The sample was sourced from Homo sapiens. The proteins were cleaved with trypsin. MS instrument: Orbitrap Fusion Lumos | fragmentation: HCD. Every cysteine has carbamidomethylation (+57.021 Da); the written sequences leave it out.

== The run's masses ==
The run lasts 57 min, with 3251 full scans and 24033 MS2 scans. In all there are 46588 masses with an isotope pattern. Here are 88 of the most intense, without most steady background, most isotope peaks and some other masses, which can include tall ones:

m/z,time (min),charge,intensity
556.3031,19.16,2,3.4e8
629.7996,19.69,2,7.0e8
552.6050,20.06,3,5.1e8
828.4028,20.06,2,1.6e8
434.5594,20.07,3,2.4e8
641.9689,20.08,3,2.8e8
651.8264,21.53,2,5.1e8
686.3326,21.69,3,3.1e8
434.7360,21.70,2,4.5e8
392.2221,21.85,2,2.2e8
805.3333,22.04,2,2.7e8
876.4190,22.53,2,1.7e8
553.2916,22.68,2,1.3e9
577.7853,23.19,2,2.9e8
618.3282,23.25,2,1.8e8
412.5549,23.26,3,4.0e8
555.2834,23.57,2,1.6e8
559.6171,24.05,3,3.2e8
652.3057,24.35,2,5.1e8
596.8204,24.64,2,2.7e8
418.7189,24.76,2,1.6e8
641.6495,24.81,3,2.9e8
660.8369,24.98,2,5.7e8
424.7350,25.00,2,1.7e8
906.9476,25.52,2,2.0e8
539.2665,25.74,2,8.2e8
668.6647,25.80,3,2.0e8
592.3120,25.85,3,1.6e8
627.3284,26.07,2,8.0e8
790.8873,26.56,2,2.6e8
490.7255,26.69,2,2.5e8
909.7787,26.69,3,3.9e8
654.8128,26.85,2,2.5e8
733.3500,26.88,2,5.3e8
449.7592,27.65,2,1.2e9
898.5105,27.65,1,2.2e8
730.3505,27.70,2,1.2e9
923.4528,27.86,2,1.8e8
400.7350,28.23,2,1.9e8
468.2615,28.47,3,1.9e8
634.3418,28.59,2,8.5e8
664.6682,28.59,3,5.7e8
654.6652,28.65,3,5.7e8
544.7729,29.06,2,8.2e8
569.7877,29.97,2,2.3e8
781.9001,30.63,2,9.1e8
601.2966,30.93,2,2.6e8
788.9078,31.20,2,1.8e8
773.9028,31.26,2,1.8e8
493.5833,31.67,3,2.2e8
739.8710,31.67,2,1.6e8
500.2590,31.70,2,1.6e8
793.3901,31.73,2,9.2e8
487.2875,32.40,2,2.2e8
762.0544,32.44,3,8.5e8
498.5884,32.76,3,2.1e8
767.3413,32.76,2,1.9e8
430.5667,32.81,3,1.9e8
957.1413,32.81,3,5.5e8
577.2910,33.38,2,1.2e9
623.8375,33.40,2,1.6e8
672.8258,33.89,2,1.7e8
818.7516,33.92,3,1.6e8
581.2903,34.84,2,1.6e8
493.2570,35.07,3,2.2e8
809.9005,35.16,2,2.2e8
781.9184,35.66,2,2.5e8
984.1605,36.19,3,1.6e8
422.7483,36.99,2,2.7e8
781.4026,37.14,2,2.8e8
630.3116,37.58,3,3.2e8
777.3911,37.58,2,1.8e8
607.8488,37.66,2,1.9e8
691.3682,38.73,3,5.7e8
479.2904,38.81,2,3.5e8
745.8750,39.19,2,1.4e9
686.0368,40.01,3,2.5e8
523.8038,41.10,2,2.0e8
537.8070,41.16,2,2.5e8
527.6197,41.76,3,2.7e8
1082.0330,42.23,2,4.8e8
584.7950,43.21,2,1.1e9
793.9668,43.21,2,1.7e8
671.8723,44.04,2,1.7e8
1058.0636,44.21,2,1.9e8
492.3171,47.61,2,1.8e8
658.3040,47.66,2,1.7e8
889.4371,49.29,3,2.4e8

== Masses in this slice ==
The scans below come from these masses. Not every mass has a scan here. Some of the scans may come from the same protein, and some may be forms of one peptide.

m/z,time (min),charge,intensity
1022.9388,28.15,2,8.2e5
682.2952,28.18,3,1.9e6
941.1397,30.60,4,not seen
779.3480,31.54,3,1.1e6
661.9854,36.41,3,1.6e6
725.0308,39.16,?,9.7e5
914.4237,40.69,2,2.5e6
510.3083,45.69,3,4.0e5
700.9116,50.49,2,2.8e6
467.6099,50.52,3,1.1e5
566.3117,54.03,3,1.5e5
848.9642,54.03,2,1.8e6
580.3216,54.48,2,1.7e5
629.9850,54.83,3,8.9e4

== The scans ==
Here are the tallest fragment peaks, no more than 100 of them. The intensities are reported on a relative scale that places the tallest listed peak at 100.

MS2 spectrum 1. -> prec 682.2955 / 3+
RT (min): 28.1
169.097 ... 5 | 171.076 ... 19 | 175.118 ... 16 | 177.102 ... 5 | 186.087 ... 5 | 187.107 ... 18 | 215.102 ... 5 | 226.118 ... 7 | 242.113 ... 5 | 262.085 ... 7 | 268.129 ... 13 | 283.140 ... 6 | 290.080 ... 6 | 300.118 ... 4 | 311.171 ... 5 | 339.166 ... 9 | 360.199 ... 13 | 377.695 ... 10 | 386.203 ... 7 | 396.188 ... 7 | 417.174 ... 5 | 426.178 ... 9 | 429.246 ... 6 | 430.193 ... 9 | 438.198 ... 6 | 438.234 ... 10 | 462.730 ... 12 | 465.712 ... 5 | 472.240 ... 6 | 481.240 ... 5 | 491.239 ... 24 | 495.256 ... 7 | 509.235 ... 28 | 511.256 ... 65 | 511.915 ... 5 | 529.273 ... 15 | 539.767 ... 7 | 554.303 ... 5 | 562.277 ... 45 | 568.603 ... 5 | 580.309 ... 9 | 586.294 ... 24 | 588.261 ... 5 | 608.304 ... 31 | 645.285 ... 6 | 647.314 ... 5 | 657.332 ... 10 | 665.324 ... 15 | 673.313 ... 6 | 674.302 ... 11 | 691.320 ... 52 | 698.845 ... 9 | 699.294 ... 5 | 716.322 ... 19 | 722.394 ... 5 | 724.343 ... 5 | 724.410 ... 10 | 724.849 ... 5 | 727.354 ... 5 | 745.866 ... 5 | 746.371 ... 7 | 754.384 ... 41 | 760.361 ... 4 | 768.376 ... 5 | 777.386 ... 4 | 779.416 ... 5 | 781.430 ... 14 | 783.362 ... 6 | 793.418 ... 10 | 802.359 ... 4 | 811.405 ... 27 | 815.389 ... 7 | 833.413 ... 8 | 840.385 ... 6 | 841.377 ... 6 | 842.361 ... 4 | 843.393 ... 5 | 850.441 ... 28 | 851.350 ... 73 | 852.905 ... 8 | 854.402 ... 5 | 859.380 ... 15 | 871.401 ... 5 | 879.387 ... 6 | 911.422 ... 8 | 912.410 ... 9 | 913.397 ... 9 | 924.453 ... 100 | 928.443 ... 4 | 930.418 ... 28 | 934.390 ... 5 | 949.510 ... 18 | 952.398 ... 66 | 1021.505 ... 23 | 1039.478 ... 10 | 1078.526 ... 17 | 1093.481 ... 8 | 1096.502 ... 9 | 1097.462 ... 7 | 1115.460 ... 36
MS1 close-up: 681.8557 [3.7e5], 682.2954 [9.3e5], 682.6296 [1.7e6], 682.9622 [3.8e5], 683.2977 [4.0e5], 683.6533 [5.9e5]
Matched peaks:
- y1 +R, 175.12
- y3 +NA, 360.20
- y4 +M, 491.24
- y5 +A, 562.28
- y6 +E, 691.32
- y7 +C, 851.35
- y7 2+, 426.18
- y8 +T, 952.40
- y9 +Y, 1115.46
- b2 +DV, 215.10
- b4 +KE, 472.24
- b6 +SD, 674.30
- b7 +Q, 802.36
- b8 +G, 859.38
- b8 2+, 430.19
- b9 +A, 930.42
- b9 2+, 465.71
- b10 +Y, 1093.48
- y6-H2O, 673.31
- y7-H2O 2+, 417.17
- y8-H2O, 934.39
- b8-NH3, 842.36
- b9-H2O, 912.41
- b9-NH3, 913.40
- a2, 187.11
Proposed sequence: DVKESDQGAYTCEAMNAR
Posterior probability: 0.99
Also possible: none in contention

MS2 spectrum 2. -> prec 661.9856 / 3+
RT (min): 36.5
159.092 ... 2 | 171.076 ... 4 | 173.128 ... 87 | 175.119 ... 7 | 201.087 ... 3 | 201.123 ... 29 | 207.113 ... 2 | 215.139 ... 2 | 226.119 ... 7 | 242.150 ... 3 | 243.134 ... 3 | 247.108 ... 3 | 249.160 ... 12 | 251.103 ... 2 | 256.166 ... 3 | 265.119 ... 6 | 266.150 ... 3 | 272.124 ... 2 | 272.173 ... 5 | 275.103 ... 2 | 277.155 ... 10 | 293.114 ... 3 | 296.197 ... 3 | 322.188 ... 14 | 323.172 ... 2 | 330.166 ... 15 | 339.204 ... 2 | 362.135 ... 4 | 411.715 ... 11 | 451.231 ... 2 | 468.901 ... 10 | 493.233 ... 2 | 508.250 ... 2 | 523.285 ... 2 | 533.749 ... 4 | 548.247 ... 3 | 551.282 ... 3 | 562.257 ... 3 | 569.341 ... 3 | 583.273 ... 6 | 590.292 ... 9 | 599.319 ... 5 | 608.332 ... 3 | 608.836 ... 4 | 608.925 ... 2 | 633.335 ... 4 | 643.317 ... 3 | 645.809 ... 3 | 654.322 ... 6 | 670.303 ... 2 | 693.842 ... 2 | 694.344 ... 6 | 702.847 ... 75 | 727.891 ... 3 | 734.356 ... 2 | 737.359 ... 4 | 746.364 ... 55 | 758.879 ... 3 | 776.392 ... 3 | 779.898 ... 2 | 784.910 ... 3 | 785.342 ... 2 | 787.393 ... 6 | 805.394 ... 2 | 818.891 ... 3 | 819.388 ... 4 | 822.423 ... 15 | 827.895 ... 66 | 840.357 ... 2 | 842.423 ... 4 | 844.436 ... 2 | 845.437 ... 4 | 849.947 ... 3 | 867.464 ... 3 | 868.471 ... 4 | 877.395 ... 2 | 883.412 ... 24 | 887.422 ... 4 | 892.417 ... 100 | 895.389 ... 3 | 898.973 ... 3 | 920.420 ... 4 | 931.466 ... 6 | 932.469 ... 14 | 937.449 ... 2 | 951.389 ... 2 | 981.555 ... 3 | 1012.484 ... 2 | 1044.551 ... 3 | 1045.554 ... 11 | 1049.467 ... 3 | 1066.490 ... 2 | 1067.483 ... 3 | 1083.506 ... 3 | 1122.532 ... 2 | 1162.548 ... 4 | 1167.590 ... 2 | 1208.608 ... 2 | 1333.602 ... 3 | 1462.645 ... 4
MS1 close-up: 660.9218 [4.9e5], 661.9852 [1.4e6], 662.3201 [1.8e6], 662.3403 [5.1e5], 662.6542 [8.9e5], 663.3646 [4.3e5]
Matched peaks:
- y1 +R, 175.12
- y2 +F, 322.19
- y3 +E, 451.23
- y3 2+, 226.12
- y7, 822.42
- y7 2+, 411.72
- y8 +D, 937.45
- y9 +E, 1066.49
- y9 2+, 533.75
- y10 2+ +L, 590.29
- y11 2+ +Q, 654.32
- y12 2+ +P, 702.85
- y13 2+ +S, 746.36
- y14 2+ +Y, 827.90
- y15 2+ +E, 892.42
- b2 +SI, 201.12
- b3 +E, 330.17
- b4 +Y, 493.23
- y6-NH3, 734.36
- y7-NH3, 805.39
- y8-NH3, 920.42
- y9-NH3, 1049.47
- y11-NH3 2+, 645.81
- y12-H2O 2+, 693.84
- y13-H2O 2+, 737.36
- y14-H2O 2+, 818.89
- y14-NH3 2+, 819.39
- y15-H2O 2+, 883.41
- b5-H2O, 562.26
- a2, 173.13
- int IE-CO, 215.14
- int QL, 242.15
- int IE, 243.13
- int YS, 251.10
- int EY-CO, 265.12
- int EY-H2O, 275.10
- int EY, 293.11
- int PQL, 339.20
- int PQLED, 583.27
Proposed sequence: SIEYSPQLEDAGSREFR
Posterior probability: 0.99
Also possible: none in contention

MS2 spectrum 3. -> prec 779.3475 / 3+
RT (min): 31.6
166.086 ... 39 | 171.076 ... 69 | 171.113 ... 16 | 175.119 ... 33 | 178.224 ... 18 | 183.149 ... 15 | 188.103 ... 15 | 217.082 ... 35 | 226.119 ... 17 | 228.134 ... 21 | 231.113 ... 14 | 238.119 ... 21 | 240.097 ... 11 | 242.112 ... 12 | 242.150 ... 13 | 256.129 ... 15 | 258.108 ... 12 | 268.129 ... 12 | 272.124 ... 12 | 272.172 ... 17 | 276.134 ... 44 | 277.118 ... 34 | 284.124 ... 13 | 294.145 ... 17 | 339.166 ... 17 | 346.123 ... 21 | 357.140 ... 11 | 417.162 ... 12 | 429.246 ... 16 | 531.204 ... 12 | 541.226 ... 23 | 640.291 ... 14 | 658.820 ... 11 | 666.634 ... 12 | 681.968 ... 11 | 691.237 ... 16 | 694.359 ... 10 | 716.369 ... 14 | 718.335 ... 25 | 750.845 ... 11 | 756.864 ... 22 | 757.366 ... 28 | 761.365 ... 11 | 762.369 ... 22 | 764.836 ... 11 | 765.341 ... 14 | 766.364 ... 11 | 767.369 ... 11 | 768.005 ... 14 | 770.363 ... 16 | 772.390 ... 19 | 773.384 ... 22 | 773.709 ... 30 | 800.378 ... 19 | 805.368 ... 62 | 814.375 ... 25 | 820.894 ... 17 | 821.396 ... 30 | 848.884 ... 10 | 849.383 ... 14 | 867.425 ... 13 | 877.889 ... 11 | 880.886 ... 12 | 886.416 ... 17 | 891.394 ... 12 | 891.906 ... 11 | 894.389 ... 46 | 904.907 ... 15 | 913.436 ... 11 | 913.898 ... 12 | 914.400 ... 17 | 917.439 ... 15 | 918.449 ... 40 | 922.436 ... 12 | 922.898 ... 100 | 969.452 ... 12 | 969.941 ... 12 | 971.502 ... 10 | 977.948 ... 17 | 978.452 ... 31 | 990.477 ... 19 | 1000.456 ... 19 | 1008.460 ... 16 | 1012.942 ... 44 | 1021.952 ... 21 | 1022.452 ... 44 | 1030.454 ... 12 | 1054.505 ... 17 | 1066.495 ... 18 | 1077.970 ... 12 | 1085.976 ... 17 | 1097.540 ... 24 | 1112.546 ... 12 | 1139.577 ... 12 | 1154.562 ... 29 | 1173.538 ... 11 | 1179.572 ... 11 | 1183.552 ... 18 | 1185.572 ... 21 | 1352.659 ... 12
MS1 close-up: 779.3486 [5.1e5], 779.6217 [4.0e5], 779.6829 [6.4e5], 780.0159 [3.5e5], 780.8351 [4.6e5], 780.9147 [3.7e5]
Matched peaks:
- y1 +F, 166.09
- y2 +Q, 294.15
- b2 +TD, 217.08
- b3 +E, 346.12
- b4 +A, 417.16
- b5 +N, 531.20
- b6 +C, 691.24
- b10, 1173.54
- b13 2+ +PEE, 764.84
- b14 2+ +V, 814.38
- b15 2+ +C, 894.39
- b16 2+ +G, 922.90
- b18 2+ +PT, 1021.95
- b19 2+ +Q, 1085.98
- y2-H2O, 276.13
- y2-NH3, 277.12
- y13-NH3 2+, 766.36
- b14-H2O 2+, 805.37
- b16-H2O 2+, 913.90
- b18-H2O 2+, 1012.94
- int GPT-H2O, 238.12
- int GPT, 256.13
- b13 2+ M+1, 765.34
- b16-H2O 2+ M+1, 914.40
- b18 2+ M+1, 1022.45
Proposed sequence: TDEANCPTKRPEEVCGPTQF
Posterior probability: 0.99
Also possible: none in contention

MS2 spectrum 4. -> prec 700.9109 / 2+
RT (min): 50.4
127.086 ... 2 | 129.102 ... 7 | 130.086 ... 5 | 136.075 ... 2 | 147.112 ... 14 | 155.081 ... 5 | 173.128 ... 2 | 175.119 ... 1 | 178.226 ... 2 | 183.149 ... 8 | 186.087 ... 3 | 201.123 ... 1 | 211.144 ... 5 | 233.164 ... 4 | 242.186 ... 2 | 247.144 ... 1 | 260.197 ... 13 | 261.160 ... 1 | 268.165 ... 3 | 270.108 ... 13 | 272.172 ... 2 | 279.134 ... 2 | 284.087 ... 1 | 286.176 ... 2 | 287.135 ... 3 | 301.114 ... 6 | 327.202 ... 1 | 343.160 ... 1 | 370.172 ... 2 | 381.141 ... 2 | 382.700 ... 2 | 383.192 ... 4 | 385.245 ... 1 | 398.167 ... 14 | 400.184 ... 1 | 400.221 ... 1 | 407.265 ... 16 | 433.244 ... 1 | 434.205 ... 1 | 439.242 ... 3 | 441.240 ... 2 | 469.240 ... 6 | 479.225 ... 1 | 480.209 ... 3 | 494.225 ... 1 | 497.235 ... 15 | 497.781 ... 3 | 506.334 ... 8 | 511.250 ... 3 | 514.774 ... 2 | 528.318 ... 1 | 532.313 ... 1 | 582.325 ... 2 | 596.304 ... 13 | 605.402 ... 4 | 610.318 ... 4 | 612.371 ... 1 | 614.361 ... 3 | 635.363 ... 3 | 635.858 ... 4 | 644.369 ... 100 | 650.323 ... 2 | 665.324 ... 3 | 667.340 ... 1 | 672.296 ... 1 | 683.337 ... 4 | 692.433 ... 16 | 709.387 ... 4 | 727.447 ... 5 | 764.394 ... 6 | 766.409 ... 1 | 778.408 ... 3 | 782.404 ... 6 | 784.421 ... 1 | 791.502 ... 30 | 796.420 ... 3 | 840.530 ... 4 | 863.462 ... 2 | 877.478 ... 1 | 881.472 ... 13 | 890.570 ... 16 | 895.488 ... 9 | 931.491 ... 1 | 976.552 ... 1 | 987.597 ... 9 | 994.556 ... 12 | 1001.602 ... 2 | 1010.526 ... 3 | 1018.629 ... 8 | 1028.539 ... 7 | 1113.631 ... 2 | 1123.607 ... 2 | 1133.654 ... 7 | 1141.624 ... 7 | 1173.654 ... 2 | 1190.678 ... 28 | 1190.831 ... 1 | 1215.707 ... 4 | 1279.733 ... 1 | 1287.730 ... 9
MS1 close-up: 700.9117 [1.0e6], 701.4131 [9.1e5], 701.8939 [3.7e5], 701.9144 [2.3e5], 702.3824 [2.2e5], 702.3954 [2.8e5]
Matched peaks:
- y1 +K, 147.11
- y2 +I, 260.20
- y3 +F, 407.27
- y4 +V, 506.33
- y5 +V, 605.40
- y6 +S, 692.43
- y7 +V, 791.50
- y8 +V, 890.57
- y9 +Q, 1018.63
- y10 +D, 1133.65
- y11 +G, 1190.68
- y12 +P, 1287.73
- y12 2+, 644.37
- b2 +IP, 211.14
- b3 +G, 268.17
- b4 +D, 383.19
- b5 +Q, 511.25
- b6 +V, 610.32
- b7 +V, 709.39
- b8 +S, 796.42
- b9 +V, 895.49
- b10 +V, 994.56
- b11 +F, 1141.62
- y1-H2O, 129.10
- y1-NH3, 130.09
- y2-H2O, 242.19
- y9-NH3, 1001.60
- y11-NH3, 1173.65
- y12-H2O 2+, 635.36
- y12-NH3 2+, 635.86
- b5-NH3, 494.23
- b8-H2O, 778.41
- b9-H2O, 877.48
- b10-H2O, 976.55
- b11-H2O, 1123.61
- a2, 183.15
- a6, 582.33
- a11, 1113.63
- int PG-CO, 127.09
- int PG, 155.08
- int FI-CO, 233.16
- int VF, 247.14
- int FI, 261.16
- int PGD, 270.11
- int VVS, 286.18
- int GDQ, 301.11
- int QVV, 327.20
- int DQV, 343.16
- int VVSV, 385.25
- int PGDQ, 398.17
- int GDQV, 400.18
- int SVVF, 433.24
- int PGDQV, 497.24
- int PGDQVV, 596.30
Proposed sequence: IPGDQVVSVVFIK
Posterior probability: 0.99
Also possible: none in contention

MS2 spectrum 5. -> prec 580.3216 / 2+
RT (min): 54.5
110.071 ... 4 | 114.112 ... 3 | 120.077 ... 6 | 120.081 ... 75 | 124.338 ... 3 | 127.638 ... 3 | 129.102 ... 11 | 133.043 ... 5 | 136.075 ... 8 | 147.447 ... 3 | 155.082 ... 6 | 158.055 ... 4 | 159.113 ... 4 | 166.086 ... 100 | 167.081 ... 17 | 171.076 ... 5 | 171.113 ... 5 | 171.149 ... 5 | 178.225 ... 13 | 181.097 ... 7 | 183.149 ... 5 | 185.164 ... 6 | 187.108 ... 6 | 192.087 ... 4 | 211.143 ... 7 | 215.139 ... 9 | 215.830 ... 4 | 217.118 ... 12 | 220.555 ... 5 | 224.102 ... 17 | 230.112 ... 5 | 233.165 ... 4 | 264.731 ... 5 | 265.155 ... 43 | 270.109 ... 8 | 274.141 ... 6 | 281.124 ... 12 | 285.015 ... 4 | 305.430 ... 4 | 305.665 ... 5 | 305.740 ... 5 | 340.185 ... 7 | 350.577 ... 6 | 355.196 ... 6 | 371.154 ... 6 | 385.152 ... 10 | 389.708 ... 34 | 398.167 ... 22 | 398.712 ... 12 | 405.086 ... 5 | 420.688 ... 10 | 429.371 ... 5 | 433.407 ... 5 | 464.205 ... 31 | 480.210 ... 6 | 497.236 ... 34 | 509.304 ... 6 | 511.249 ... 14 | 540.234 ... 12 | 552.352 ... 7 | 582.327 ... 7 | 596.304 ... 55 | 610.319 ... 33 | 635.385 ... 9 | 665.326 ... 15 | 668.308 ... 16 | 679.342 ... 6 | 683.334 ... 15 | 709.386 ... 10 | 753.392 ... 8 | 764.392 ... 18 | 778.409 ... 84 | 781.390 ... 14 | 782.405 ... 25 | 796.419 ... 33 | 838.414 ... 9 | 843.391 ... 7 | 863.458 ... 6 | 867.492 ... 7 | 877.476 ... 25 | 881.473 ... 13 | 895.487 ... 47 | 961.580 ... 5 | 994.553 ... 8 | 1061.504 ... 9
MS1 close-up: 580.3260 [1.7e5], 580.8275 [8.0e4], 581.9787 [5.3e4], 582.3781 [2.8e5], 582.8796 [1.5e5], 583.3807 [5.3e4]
Compared with scan 4, the neutral mass is about 241.18 Da lighter. Recurring here: scan 4's b2, b5, b6, b7, b8, b9 and b10. Shifted by that mass: that scan's y3 to 166.09 (y1 here), y4 to 265.16 (y2 here).
Matched peaks:
- y1 +F, 166.09
- y2 +V, 265.16
- b2 +IP, 211.14
- b5 +GDQ, 511.25
- b6 +V, 610.32
- b7 +V, 709.39
- b8 +S, 796.42
- b9 +V, 895.49
- b10 +V, 994.55
- b8-H2O, 778.41
- b9-H2O, 877.48
- a2, 183.15
- a6, 582.33
- a9, 867.49
- int PG, 155.08
- int VS-CO, 159.11
- int VS, 187.11
- int PGD, 270.11
- int PGDQ, 398.17
- int PGDQV, 497.24
- int PGDQVV, 596.30
- imm F, 120.08
Proposed sequence: IPGDQVVSVVF
Posterior probability: 0.99
Also possible: none in contention

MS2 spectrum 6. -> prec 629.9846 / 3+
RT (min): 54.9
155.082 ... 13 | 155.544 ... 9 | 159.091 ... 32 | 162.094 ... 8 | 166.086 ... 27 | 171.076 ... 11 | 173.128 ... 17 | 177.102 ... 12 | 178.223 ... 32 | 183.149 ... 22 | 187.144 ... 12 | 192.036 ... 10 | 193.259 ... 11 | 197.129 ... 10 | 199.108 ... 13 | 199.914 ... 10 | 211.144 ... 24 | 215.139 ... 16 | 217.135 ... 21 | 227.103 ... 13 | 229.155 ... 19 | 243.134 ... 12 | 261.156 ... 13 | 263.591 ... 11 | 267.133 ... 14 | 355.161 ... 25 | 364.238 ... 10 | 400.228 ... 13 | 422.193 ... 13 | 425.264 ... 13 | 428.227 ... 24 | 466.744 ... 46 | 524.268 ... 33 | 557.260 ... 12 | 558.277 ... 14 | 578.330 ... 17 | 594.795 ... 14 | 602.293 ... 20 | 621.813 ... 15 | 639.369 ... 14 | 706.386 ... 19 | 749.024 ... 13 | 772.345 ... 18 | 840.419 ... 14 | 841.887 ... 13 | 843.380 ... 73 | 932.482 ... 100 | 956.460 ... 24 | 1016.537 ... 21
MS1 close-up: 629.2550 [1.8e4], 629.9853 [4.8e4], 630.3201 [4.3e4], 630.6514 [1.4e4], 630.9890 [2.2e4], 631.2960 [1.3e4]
Matched peaks:
- y2 +NK, 261.16
- y5 +FLG, 578.33
- y6 +Q, 706.39
- y8 +PE, 932.48
- y8 2+, 466.74
- b6, 772.35
- b7 +A, 843.38
- b7 2+, 422.19
- b8 +L, 956.46
- int PEQ, 355.16
- imm W, 159.09
Proposed sequence: VHDSFWALPEQFLGNK
Posterior probability: 0.90
Also possible: none in contention

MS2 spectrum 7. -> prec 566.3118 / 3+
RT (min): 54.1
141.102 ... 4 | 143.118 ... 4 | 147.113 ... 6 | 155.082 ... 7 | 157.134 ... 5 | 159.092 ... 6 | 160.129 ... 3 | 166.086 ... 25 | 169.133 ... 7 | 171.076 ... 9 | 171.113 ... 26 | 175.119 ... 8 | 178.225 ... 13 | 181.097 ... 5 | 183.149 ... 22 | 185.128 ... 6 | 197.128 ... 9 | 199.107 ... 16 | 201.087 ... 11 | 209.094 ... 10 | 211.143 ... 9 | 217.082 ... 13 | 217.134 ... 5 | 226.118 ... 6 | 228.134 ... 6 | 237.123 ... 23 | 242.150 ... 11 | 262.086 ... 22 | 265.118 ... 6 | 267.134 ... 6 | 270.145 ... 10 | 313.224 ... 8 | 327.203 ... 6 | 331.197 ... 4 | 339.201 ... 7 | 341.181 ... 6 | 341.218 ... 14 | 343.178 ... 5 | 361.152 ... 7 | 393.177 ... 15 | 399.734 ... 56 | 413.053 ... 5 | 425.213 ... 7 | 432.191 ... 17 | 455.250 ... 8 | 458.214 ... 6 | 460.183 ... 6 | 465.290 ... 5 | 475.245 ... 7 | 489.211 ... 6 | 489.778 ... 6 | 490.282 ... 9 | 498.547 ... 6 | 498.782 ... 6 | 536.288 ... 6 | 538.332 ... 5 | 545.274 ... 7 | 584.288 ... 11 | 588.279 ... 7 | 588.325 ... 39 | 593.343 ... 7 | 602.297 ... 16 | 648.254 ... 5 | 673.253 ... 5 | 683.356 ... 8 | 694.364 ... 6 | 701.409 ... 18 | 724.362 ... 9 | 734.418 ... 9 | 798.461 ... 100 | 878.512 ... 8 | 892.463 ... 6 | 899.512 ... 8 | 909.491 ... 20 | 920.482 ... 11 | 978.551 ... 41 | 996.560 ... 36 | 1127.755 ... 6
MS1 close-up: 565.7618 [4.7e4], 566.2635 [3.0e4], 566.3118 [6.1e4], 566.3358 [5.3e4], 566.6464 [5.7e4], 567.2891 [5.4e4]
Matched peaks:
- y1 +R, 175.12
- y3 +NW, 475.25
- y4 +I, 588.33
- y5 +I, 701.41
- y6 +P, 798.46
- y6 2+, 399.73
- y7 +T, 899.51
- y8 +P, 996.56
- y8 2+, 498.78
- b2 +TC, 262.09
- b3 +V, 361.15
- b4 +A, 432.19
- b5 +I, 545.27
- b6 +G, 602.30
- y3-NH3, 458.21
- y8-H2O, 978.55
- y8-H2O 2+, 489.78
- b6-H2O, 584.29
- b7-H2O, 683.36
- int VA-CO, 143.12
- int AI-CO, 157.13
- int VP-CO, 169.13
- int VA, 171.11
- int PT-H2O, 181.10
- int PI-CO, 183.15
- int AI, 185.13
- int VP, 197.13
- int PT, 199.11
- int PI, 211.14
- int IN, 228.13
- int AIG, 242.15
- int IIN, 341.22
- imm W, 159.09
Proposed sequence: TCVAIGVPTPIINWR
Posterior probability: 0.99
Also possible: none in contention

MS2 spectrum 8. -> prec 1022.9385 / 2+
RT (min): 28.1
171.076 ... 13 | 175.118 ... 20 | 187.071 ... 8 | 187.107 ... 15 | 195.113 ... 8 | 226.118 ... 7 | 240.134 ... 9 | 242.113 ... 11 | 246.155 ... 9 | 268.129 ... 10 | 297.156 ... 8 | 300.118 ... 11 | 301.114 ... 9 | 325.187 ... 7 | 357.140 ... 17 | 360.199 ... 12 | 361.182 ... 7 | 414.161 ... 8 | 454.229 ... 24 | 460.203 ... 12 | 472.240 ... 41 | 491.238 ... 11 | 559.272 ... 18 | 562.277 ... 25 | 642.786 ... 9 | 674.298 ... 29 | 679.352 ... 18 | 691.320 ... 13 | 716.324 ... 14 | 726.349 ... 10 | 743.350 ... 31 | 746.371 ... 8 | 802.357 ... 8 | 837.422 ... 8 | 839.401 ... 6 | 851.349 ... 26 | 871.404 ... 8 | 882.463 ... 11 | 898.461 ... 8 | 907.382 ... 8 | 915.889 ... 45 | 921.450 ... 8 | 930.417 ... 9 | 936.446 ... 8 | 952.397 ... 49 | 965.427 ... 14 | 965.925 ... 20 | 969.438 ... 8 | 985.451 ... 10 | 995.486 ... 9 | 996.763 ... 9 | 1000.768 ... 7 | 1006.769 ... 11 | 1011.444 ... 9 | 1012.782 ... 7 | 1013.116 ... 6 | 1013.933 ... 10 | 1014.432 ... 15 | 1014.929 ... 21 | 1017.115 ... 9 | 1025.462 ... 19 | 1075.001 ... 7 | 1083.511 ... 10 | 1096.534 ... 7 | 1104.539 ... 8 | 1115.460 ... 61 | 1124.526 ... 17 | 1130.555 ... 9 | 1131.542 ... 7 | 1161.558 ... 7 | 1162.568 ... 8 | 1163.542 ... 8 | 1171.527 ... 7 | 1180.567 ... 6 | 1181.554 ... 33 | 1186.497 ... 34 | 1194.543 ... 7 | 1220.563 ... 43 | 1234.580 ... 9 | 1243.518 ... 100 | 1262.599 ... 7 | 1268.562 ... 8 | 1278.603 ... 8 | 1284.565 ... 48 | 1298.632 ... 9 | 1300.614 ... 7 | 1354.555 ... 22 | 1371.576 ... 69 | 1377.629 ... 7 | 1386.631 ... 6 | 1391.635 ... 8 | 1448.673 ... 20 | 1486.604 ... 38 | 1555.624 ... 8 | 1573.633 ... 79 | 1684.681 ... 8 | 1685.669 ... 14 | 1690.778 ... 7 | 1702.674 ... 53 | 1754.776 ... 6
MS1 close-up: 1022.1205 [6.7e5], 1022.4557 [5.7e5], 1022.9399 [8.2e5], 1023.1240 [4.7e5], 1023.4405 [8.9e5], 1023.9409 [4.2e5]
The same neutral mass as scan 1, at another charge and at about the same time. Shared peaks include scan 1's y1, y3, y4, y5, y6, y7, y8 and y9.
Matched peaks:
- y1 +R, 175.12
- y2 +A, 246.16
- y3 +N, 360.20
- y4 +M, 491.24
- y5 +A, 562.28
- y6 +E, 691.32
- y7 +C, 851.35
- y8 +T, 952.40
- y9 +Y, 1115.46
- y10 +A, 1186.50
- y11 +G, 1243.52
- y12 +Q, 1371.58
- y13 +D, 1486.60
- y14 +S, 1573.63
- y15 +E, 1702.67
- y16 2+ +K, 915.89
- y17 2+ +V, 965.43
- b4, 472.24
- b5 +S, 559.27
- b6 +D, 674.30
- b7 +Q, 802.36
- b9 +GA, 930.42
- b12 +YTC, 1354.56
- b15 +EAM, 1685.67
- y14-H2O, 1555.62
- y15-H2O, 1684.68
- y16-NH3 2+, 907.38
- b3-H2O, 325.19
- b4-H2O, 454.23
- a2, 187.11
- precursor-H2O 2+, 1013.93
- precursor-NH3 2+, 1014.43
- int DQG, 301.11
- int KESD, 460.20
- y17 2+ M+1, 965.93
- precursor-NH3 2+ M+1, 1014.93
Proposed sequence: DVKESDQGAYTCEAMNAR
Posterior probability: 0.99
Also possible: none in contention

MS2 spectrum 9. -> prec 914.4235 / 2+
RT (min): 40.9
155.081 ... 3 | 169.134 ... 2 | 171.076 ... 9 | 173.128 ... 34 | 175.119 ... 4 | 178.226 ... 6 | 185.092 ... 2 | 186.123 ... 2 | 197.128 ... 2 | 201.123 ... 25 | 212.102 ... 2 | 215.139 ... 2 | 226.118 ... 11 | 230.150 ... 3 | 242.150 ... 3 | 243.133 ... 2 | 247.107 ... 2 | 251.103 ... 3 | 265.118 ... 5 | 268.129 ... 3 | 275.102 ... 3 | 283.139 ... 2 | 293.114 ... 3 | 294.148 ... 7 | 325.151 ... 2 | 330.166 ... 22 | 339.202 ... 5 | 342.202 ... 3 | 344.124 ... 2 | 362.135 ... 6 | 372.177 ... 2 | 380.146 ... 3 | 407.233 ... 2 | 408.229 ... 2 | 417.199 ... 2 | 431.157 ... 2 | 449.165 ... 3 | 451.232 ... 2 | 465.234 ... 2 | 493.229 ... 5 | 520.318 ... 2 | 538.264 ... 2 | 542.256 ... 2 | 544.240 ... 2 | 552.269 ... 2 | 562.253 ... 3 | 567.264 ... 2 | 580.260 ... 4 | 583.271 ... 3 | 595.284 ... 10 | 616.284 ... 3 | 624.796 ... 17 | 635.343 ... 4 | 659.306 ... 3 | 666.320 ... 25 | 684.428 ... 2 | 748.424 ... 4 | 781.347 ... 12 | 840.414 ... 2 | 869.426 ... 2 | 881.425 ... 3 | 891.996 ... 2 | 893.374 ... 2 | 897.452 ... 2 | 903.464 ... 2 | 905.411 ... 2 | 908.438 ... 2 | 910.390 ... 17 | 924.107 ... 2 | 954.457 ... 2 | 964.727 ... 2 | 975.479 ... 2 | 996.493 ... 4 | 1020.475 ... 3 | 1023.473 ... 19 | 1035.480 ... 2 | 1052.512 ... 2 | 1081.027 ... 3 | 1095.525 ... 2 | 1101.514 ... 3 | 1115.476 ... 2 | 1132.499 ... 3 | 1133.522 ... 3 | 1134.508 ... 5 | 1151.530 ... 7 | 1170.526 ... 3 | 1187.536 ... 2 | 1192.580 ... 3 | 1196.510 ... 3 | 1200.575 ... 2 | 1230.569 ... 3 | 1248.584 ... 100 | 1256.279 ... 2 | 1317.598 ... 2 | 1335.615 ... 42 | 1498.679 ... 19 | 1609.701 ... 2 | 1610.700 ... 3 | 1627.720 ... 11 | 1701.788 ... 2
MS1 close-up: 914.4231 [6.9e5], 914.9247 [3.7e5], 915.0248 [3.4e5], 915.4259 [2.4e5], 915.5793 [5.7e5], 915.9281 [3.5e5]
Relative to scan 2, the neutral mass is about 156.10 Da lighter. The peaks in common include that scan's b2, b3 and b4. Shifted by that mass, divided by the ion's charge: scan 2's y7 to 666.32 (y6 here), y8 to 781.35 (y7 here), y9 to 910.39 (y8 here), y12 2+ to 624.80 (y11 2+ here).
Matched peaks:
- y3 +REF, 451.23
- y4 +S, 538.26
- y5 +G, 595.28
- y6 +A, 666.32
- y7 +D, 781.35
- y8 +E, 910.39
- y9 +L, 1023.47
- y10 +Q, 1151.53
- y11 +P, 1248.58
- y11 2+, 624.80
- y12 +S, 1335.62
- y13 +Y, 1498.68
- y14 +E, 1627.72
- b2 +SI, 201.12
- b3 +E, 330.17
- b4 +Y, 493.23
- b5 +S, 580.26
- y10-H2O, 1133.52
- y10-NH3, 1134.51
- y10-H2O 2+, 567.26
- y11-H2O, 1230.57
- y11-NH3 2+, 616.28
- y12-H2O, 1317.60
- y14-H2O, 1609.70
- y14-NH3, 1610.70
- b5-H2O, 562.25
- b6-H2O, 659.31
- a2, 173.13
- a4, 465.23
- a5, 552.27
- precursor-H2O 2+, 905.41
- int SP, 185.09
- int IE-CO, 215.14
- int PQ, 226.12
- int QL, 242.15
- int IE, 243.13
- int YS, 251.10
- int EY-CO, 265.12
- int EY-H2O, 275.10
- int EY, 293.11
- int PQL, 339.20
- int EYS-H2O, 362.14
- int EYS, 380.15
- int PQLED, 583.27
Proposed sequence: SIEYSPQLEDAGSREF
Posterior probability: 0.99
Also possible: none in contention

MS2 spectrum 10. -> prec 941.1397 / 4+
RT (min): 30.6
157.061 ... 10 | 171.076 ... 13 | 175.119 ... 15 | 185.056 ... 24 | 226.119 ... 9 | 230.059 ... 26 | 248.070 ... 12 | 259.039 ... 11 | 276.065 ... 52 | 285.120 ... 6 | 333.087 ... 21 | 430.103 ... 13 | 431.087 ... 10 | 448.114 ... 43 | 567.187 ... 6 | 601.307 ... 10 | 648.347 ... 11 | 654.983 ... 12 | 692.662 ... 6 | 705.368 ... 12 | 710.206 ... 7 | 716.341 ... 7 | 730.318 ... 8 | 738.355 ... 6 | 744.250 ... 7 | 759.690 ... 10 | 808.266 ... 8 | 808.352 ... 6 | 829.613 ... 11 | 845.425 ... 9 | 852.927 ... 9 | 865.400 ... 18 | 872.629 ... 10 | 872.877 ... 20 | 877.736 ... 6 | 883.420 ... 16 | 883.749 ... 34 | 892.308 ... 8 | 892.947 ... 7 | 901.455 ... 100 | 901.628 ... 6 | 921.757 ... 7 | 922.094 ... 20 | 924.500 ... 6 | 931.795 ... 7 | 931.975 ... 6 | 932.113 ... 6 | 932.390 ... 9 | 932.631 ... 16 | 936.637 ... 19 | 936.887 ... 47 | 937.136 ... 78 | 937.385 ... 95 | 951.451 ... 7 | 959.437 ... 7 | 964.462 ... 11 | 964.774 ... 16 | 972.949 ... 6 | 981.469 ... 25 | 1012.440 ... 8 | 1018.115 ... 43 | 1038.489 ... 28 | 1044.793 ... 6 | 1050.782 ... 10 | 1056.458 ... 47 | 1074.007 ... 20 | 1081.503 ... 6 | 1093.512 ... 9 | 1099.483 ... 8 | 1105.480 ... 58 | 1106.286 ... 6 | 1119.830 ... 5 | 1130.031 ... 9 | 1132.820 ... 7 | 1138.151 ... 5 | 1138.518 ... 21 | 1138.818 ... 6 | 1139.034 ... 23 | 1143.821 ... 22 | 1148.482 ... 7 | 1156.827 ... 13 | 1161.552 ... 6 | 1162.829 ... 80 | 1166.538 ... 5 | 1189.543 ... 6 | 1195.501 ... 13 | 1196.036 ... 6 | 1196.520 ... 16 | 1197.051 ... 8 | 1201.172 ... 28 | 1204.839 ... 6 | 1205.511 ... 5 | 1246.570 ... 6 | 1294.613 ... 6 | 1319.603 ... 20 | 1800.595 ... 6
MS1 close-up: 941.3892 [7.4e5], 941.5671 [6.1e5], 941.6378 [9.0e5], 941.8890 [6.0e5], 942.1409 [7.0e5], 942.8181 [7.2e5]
Matched peaks:
- y1 +R, 175.12
- y5, 648.35
- y6 +G, 705.37
- y7 +C, 865.40
- y8 +V, 964.46
- y9 +E, 1093.51
- y11 +PE, 1319.60
- y12 2+ +R, 738.36
- y14 2+ +TK, 852.93
- y15 2+ +P, 901.46
- y15 3+, 601.31
- y16 2+ +C, 981.47
- y17 2+ +N, 1038.49
- y17 3+, 692.66
- y18 2+ +A, 1074.01
- y18 3+, 716.34
- y20 2+ +DE, 1196.04
- y21 2+ +T, 1246.57
- y22 3+ +R, 883.42
- y23 3+ +D, 921.76
- y24 3+ +E, 964.77
- y25 3+ +C, 1018.12
- y26 3+ +D, 1056.46
- y27 3+ +F, 1105.48
- y28 3+ +D, 1143.82
- y29 3+ +G, 1162.83
- y30 3+ +D, 1201.17
- b2 +CD, 276.07
- b3 +G, 333.09
- b4 +D, 448.11
- b6 +FD, 710.21
- b13 2+, 808.27
- b15 +AN, 1800.60
- y15-NH3 2+, 892.95
- y16-NH3 2+, 972.95
- b4-H2O, 430.10
- a2, 248.07
- precursor-H2O 4+, 936.64
- precursor-NH3 4+, 936.89
- y22 3+ M+1, 883.75
- y23 3+ M+1, 922.09
- precursor-NH3 4+ M+1, 937.14
- precursor-NH3 4+ M+2, 937.39
Proposed sequence: CDGDFDCEDRTDEANCPTKRPEEVCGPTQFR
Posterior probability: 0.99
Also possible: none in contention

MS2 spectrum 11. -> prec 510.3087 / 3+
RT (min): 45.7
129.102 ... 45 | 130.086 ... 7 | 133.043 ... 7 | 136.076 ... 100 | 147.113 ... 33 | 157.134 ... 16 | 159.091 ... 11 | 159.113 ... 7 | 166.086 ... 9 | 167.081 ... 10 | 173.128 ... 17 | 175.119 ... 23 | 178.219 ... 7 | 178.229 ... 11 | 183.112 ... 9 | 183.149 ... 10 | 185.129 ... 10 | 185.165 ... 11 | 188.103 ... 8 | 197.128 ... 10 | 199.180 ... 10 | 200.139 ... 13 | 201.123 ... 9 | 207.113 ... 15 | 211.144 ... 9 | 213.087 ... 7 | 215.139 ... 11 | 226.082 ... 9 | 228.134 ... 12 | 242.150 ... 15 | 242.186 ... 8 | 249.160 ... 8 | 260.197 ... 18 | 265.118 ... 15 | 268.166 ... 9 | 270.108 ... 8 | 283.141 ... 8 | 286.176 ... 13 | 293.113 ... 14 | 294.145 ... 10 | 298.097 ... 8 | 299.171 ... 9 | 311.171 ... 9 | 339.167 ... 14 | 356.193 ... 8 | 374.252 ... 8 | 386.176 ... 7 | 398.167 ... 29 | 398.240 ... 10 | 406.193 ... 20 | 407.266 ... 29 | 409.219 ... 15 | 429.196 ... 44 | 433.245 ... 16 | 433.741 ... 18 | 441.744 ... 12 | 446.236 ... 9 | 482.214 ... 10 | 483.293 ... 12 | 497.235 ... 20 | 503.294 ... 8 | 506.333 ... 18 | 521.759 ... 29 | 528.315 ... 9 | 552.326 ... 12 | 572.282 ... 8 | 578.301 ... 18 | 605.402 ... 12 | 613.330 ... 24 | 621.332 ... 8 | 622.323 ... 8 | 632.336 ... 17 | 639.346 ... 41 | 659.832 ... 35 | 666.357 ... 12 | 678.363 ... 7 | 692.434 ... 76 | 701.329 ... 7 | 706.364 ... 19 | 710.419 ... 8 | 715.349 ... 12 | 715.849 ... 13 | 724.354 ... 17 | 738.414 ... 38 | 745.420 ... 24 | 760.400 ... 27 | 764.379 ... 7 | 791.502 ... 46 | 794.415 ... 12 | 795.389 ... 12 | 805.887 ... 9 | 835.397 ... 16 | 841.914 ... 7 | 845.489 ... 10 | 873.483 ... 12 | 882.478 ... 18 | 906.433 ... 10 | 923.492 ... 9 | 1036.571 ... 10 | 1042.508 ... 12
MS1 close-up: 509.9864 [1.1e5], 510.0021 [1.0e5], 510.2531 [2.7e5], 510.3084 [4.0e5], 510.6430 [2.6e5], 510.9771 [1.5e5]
Against scan 4, this peptide measures about 128.10 Da heavier. The peaks in common include that scan's y1, y2, y3, y4, y5, y6 and y7. Moved by the same mass: scan 4's b5 to 639.35 (b6 here), b6 to 738.41 (b7 here).
Matched peaks:
- y1 +K, 147.11
- y2 +I, 260.20
- y3 +F, 407.27
- y4 +V, 506.33
- y5 +V, 605.40
- y6 +S, 692.43
- y7 +V, 791.50
- b2 +KI, 242.19
- b6, 639.35
- b7 +V, 738.41
- y1-H2O, 129.10
- y1-NH3, 130.09
- b6-H2O, 621.33
- b6-NH3, 622.32
- b6-H2O 2+, 311.17
- b10-H2O 2+, 503.29
- a7, 710.42
- int IPG, 268.17
- int PGD, 270.11
- int VVS, 286.18
- int PGDQ, 398.17
- int SVVF, 433.25
- int PGDQV, 497.24
Proposed sequence: KIPGDQVVSVVFIK
Posterior probability: 0.99
Also possible: none in contention

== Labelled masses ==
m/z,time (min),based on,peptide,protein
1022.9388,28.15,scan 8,DVKESDQGAYTCEAMNAR,HSPG2
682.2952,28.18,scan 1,DVKESDQGAYTCEAMNAR,HSPG2
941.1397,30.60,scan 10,CDGDFDCEDRTDEANCPTKRPEEVCGPTQFR,HSPG2
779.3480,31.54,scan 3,TDEANCPTKRPEEVCGPTQF,HSPG2
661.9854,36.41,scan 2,SIEYSPQLEDAGSREFR,HSPG2
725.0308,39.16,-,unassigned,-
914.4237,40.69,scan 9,SIEYSPQLEDAGSREF,HSPG2
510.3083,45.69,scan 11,KIPGDQVVSVVFIK,HSPG2
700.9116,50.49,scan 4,IPGDQVVSVVFIK,HSPG2
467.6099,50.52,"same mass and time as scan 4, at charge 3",IPGDQVVSVVFIK,HSPG2
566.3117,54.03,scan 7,TCVAIGVPTPIINWR,HSPG2
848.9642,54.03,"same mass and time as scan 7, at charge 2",TCVAIGVPTPIINWR,HSPG2
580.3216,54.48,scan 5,IPGDQVVSVVF,HSPG2
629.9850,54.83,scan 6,VHDSFWALPEQFLGNK,HSPG2

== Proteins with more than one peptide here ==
- Scans 1, 2, 3, 4, 5, 6, 7, 8, 9, 10 and 11: 10 peptides of Basement membrane-specific heparan sulfate proteoglycan core protein (HSPG2, P98160). These scans cover residues 93-109, 125-138, 344-374, 427-441, 468-485 and 591-606 of its 4391 residues.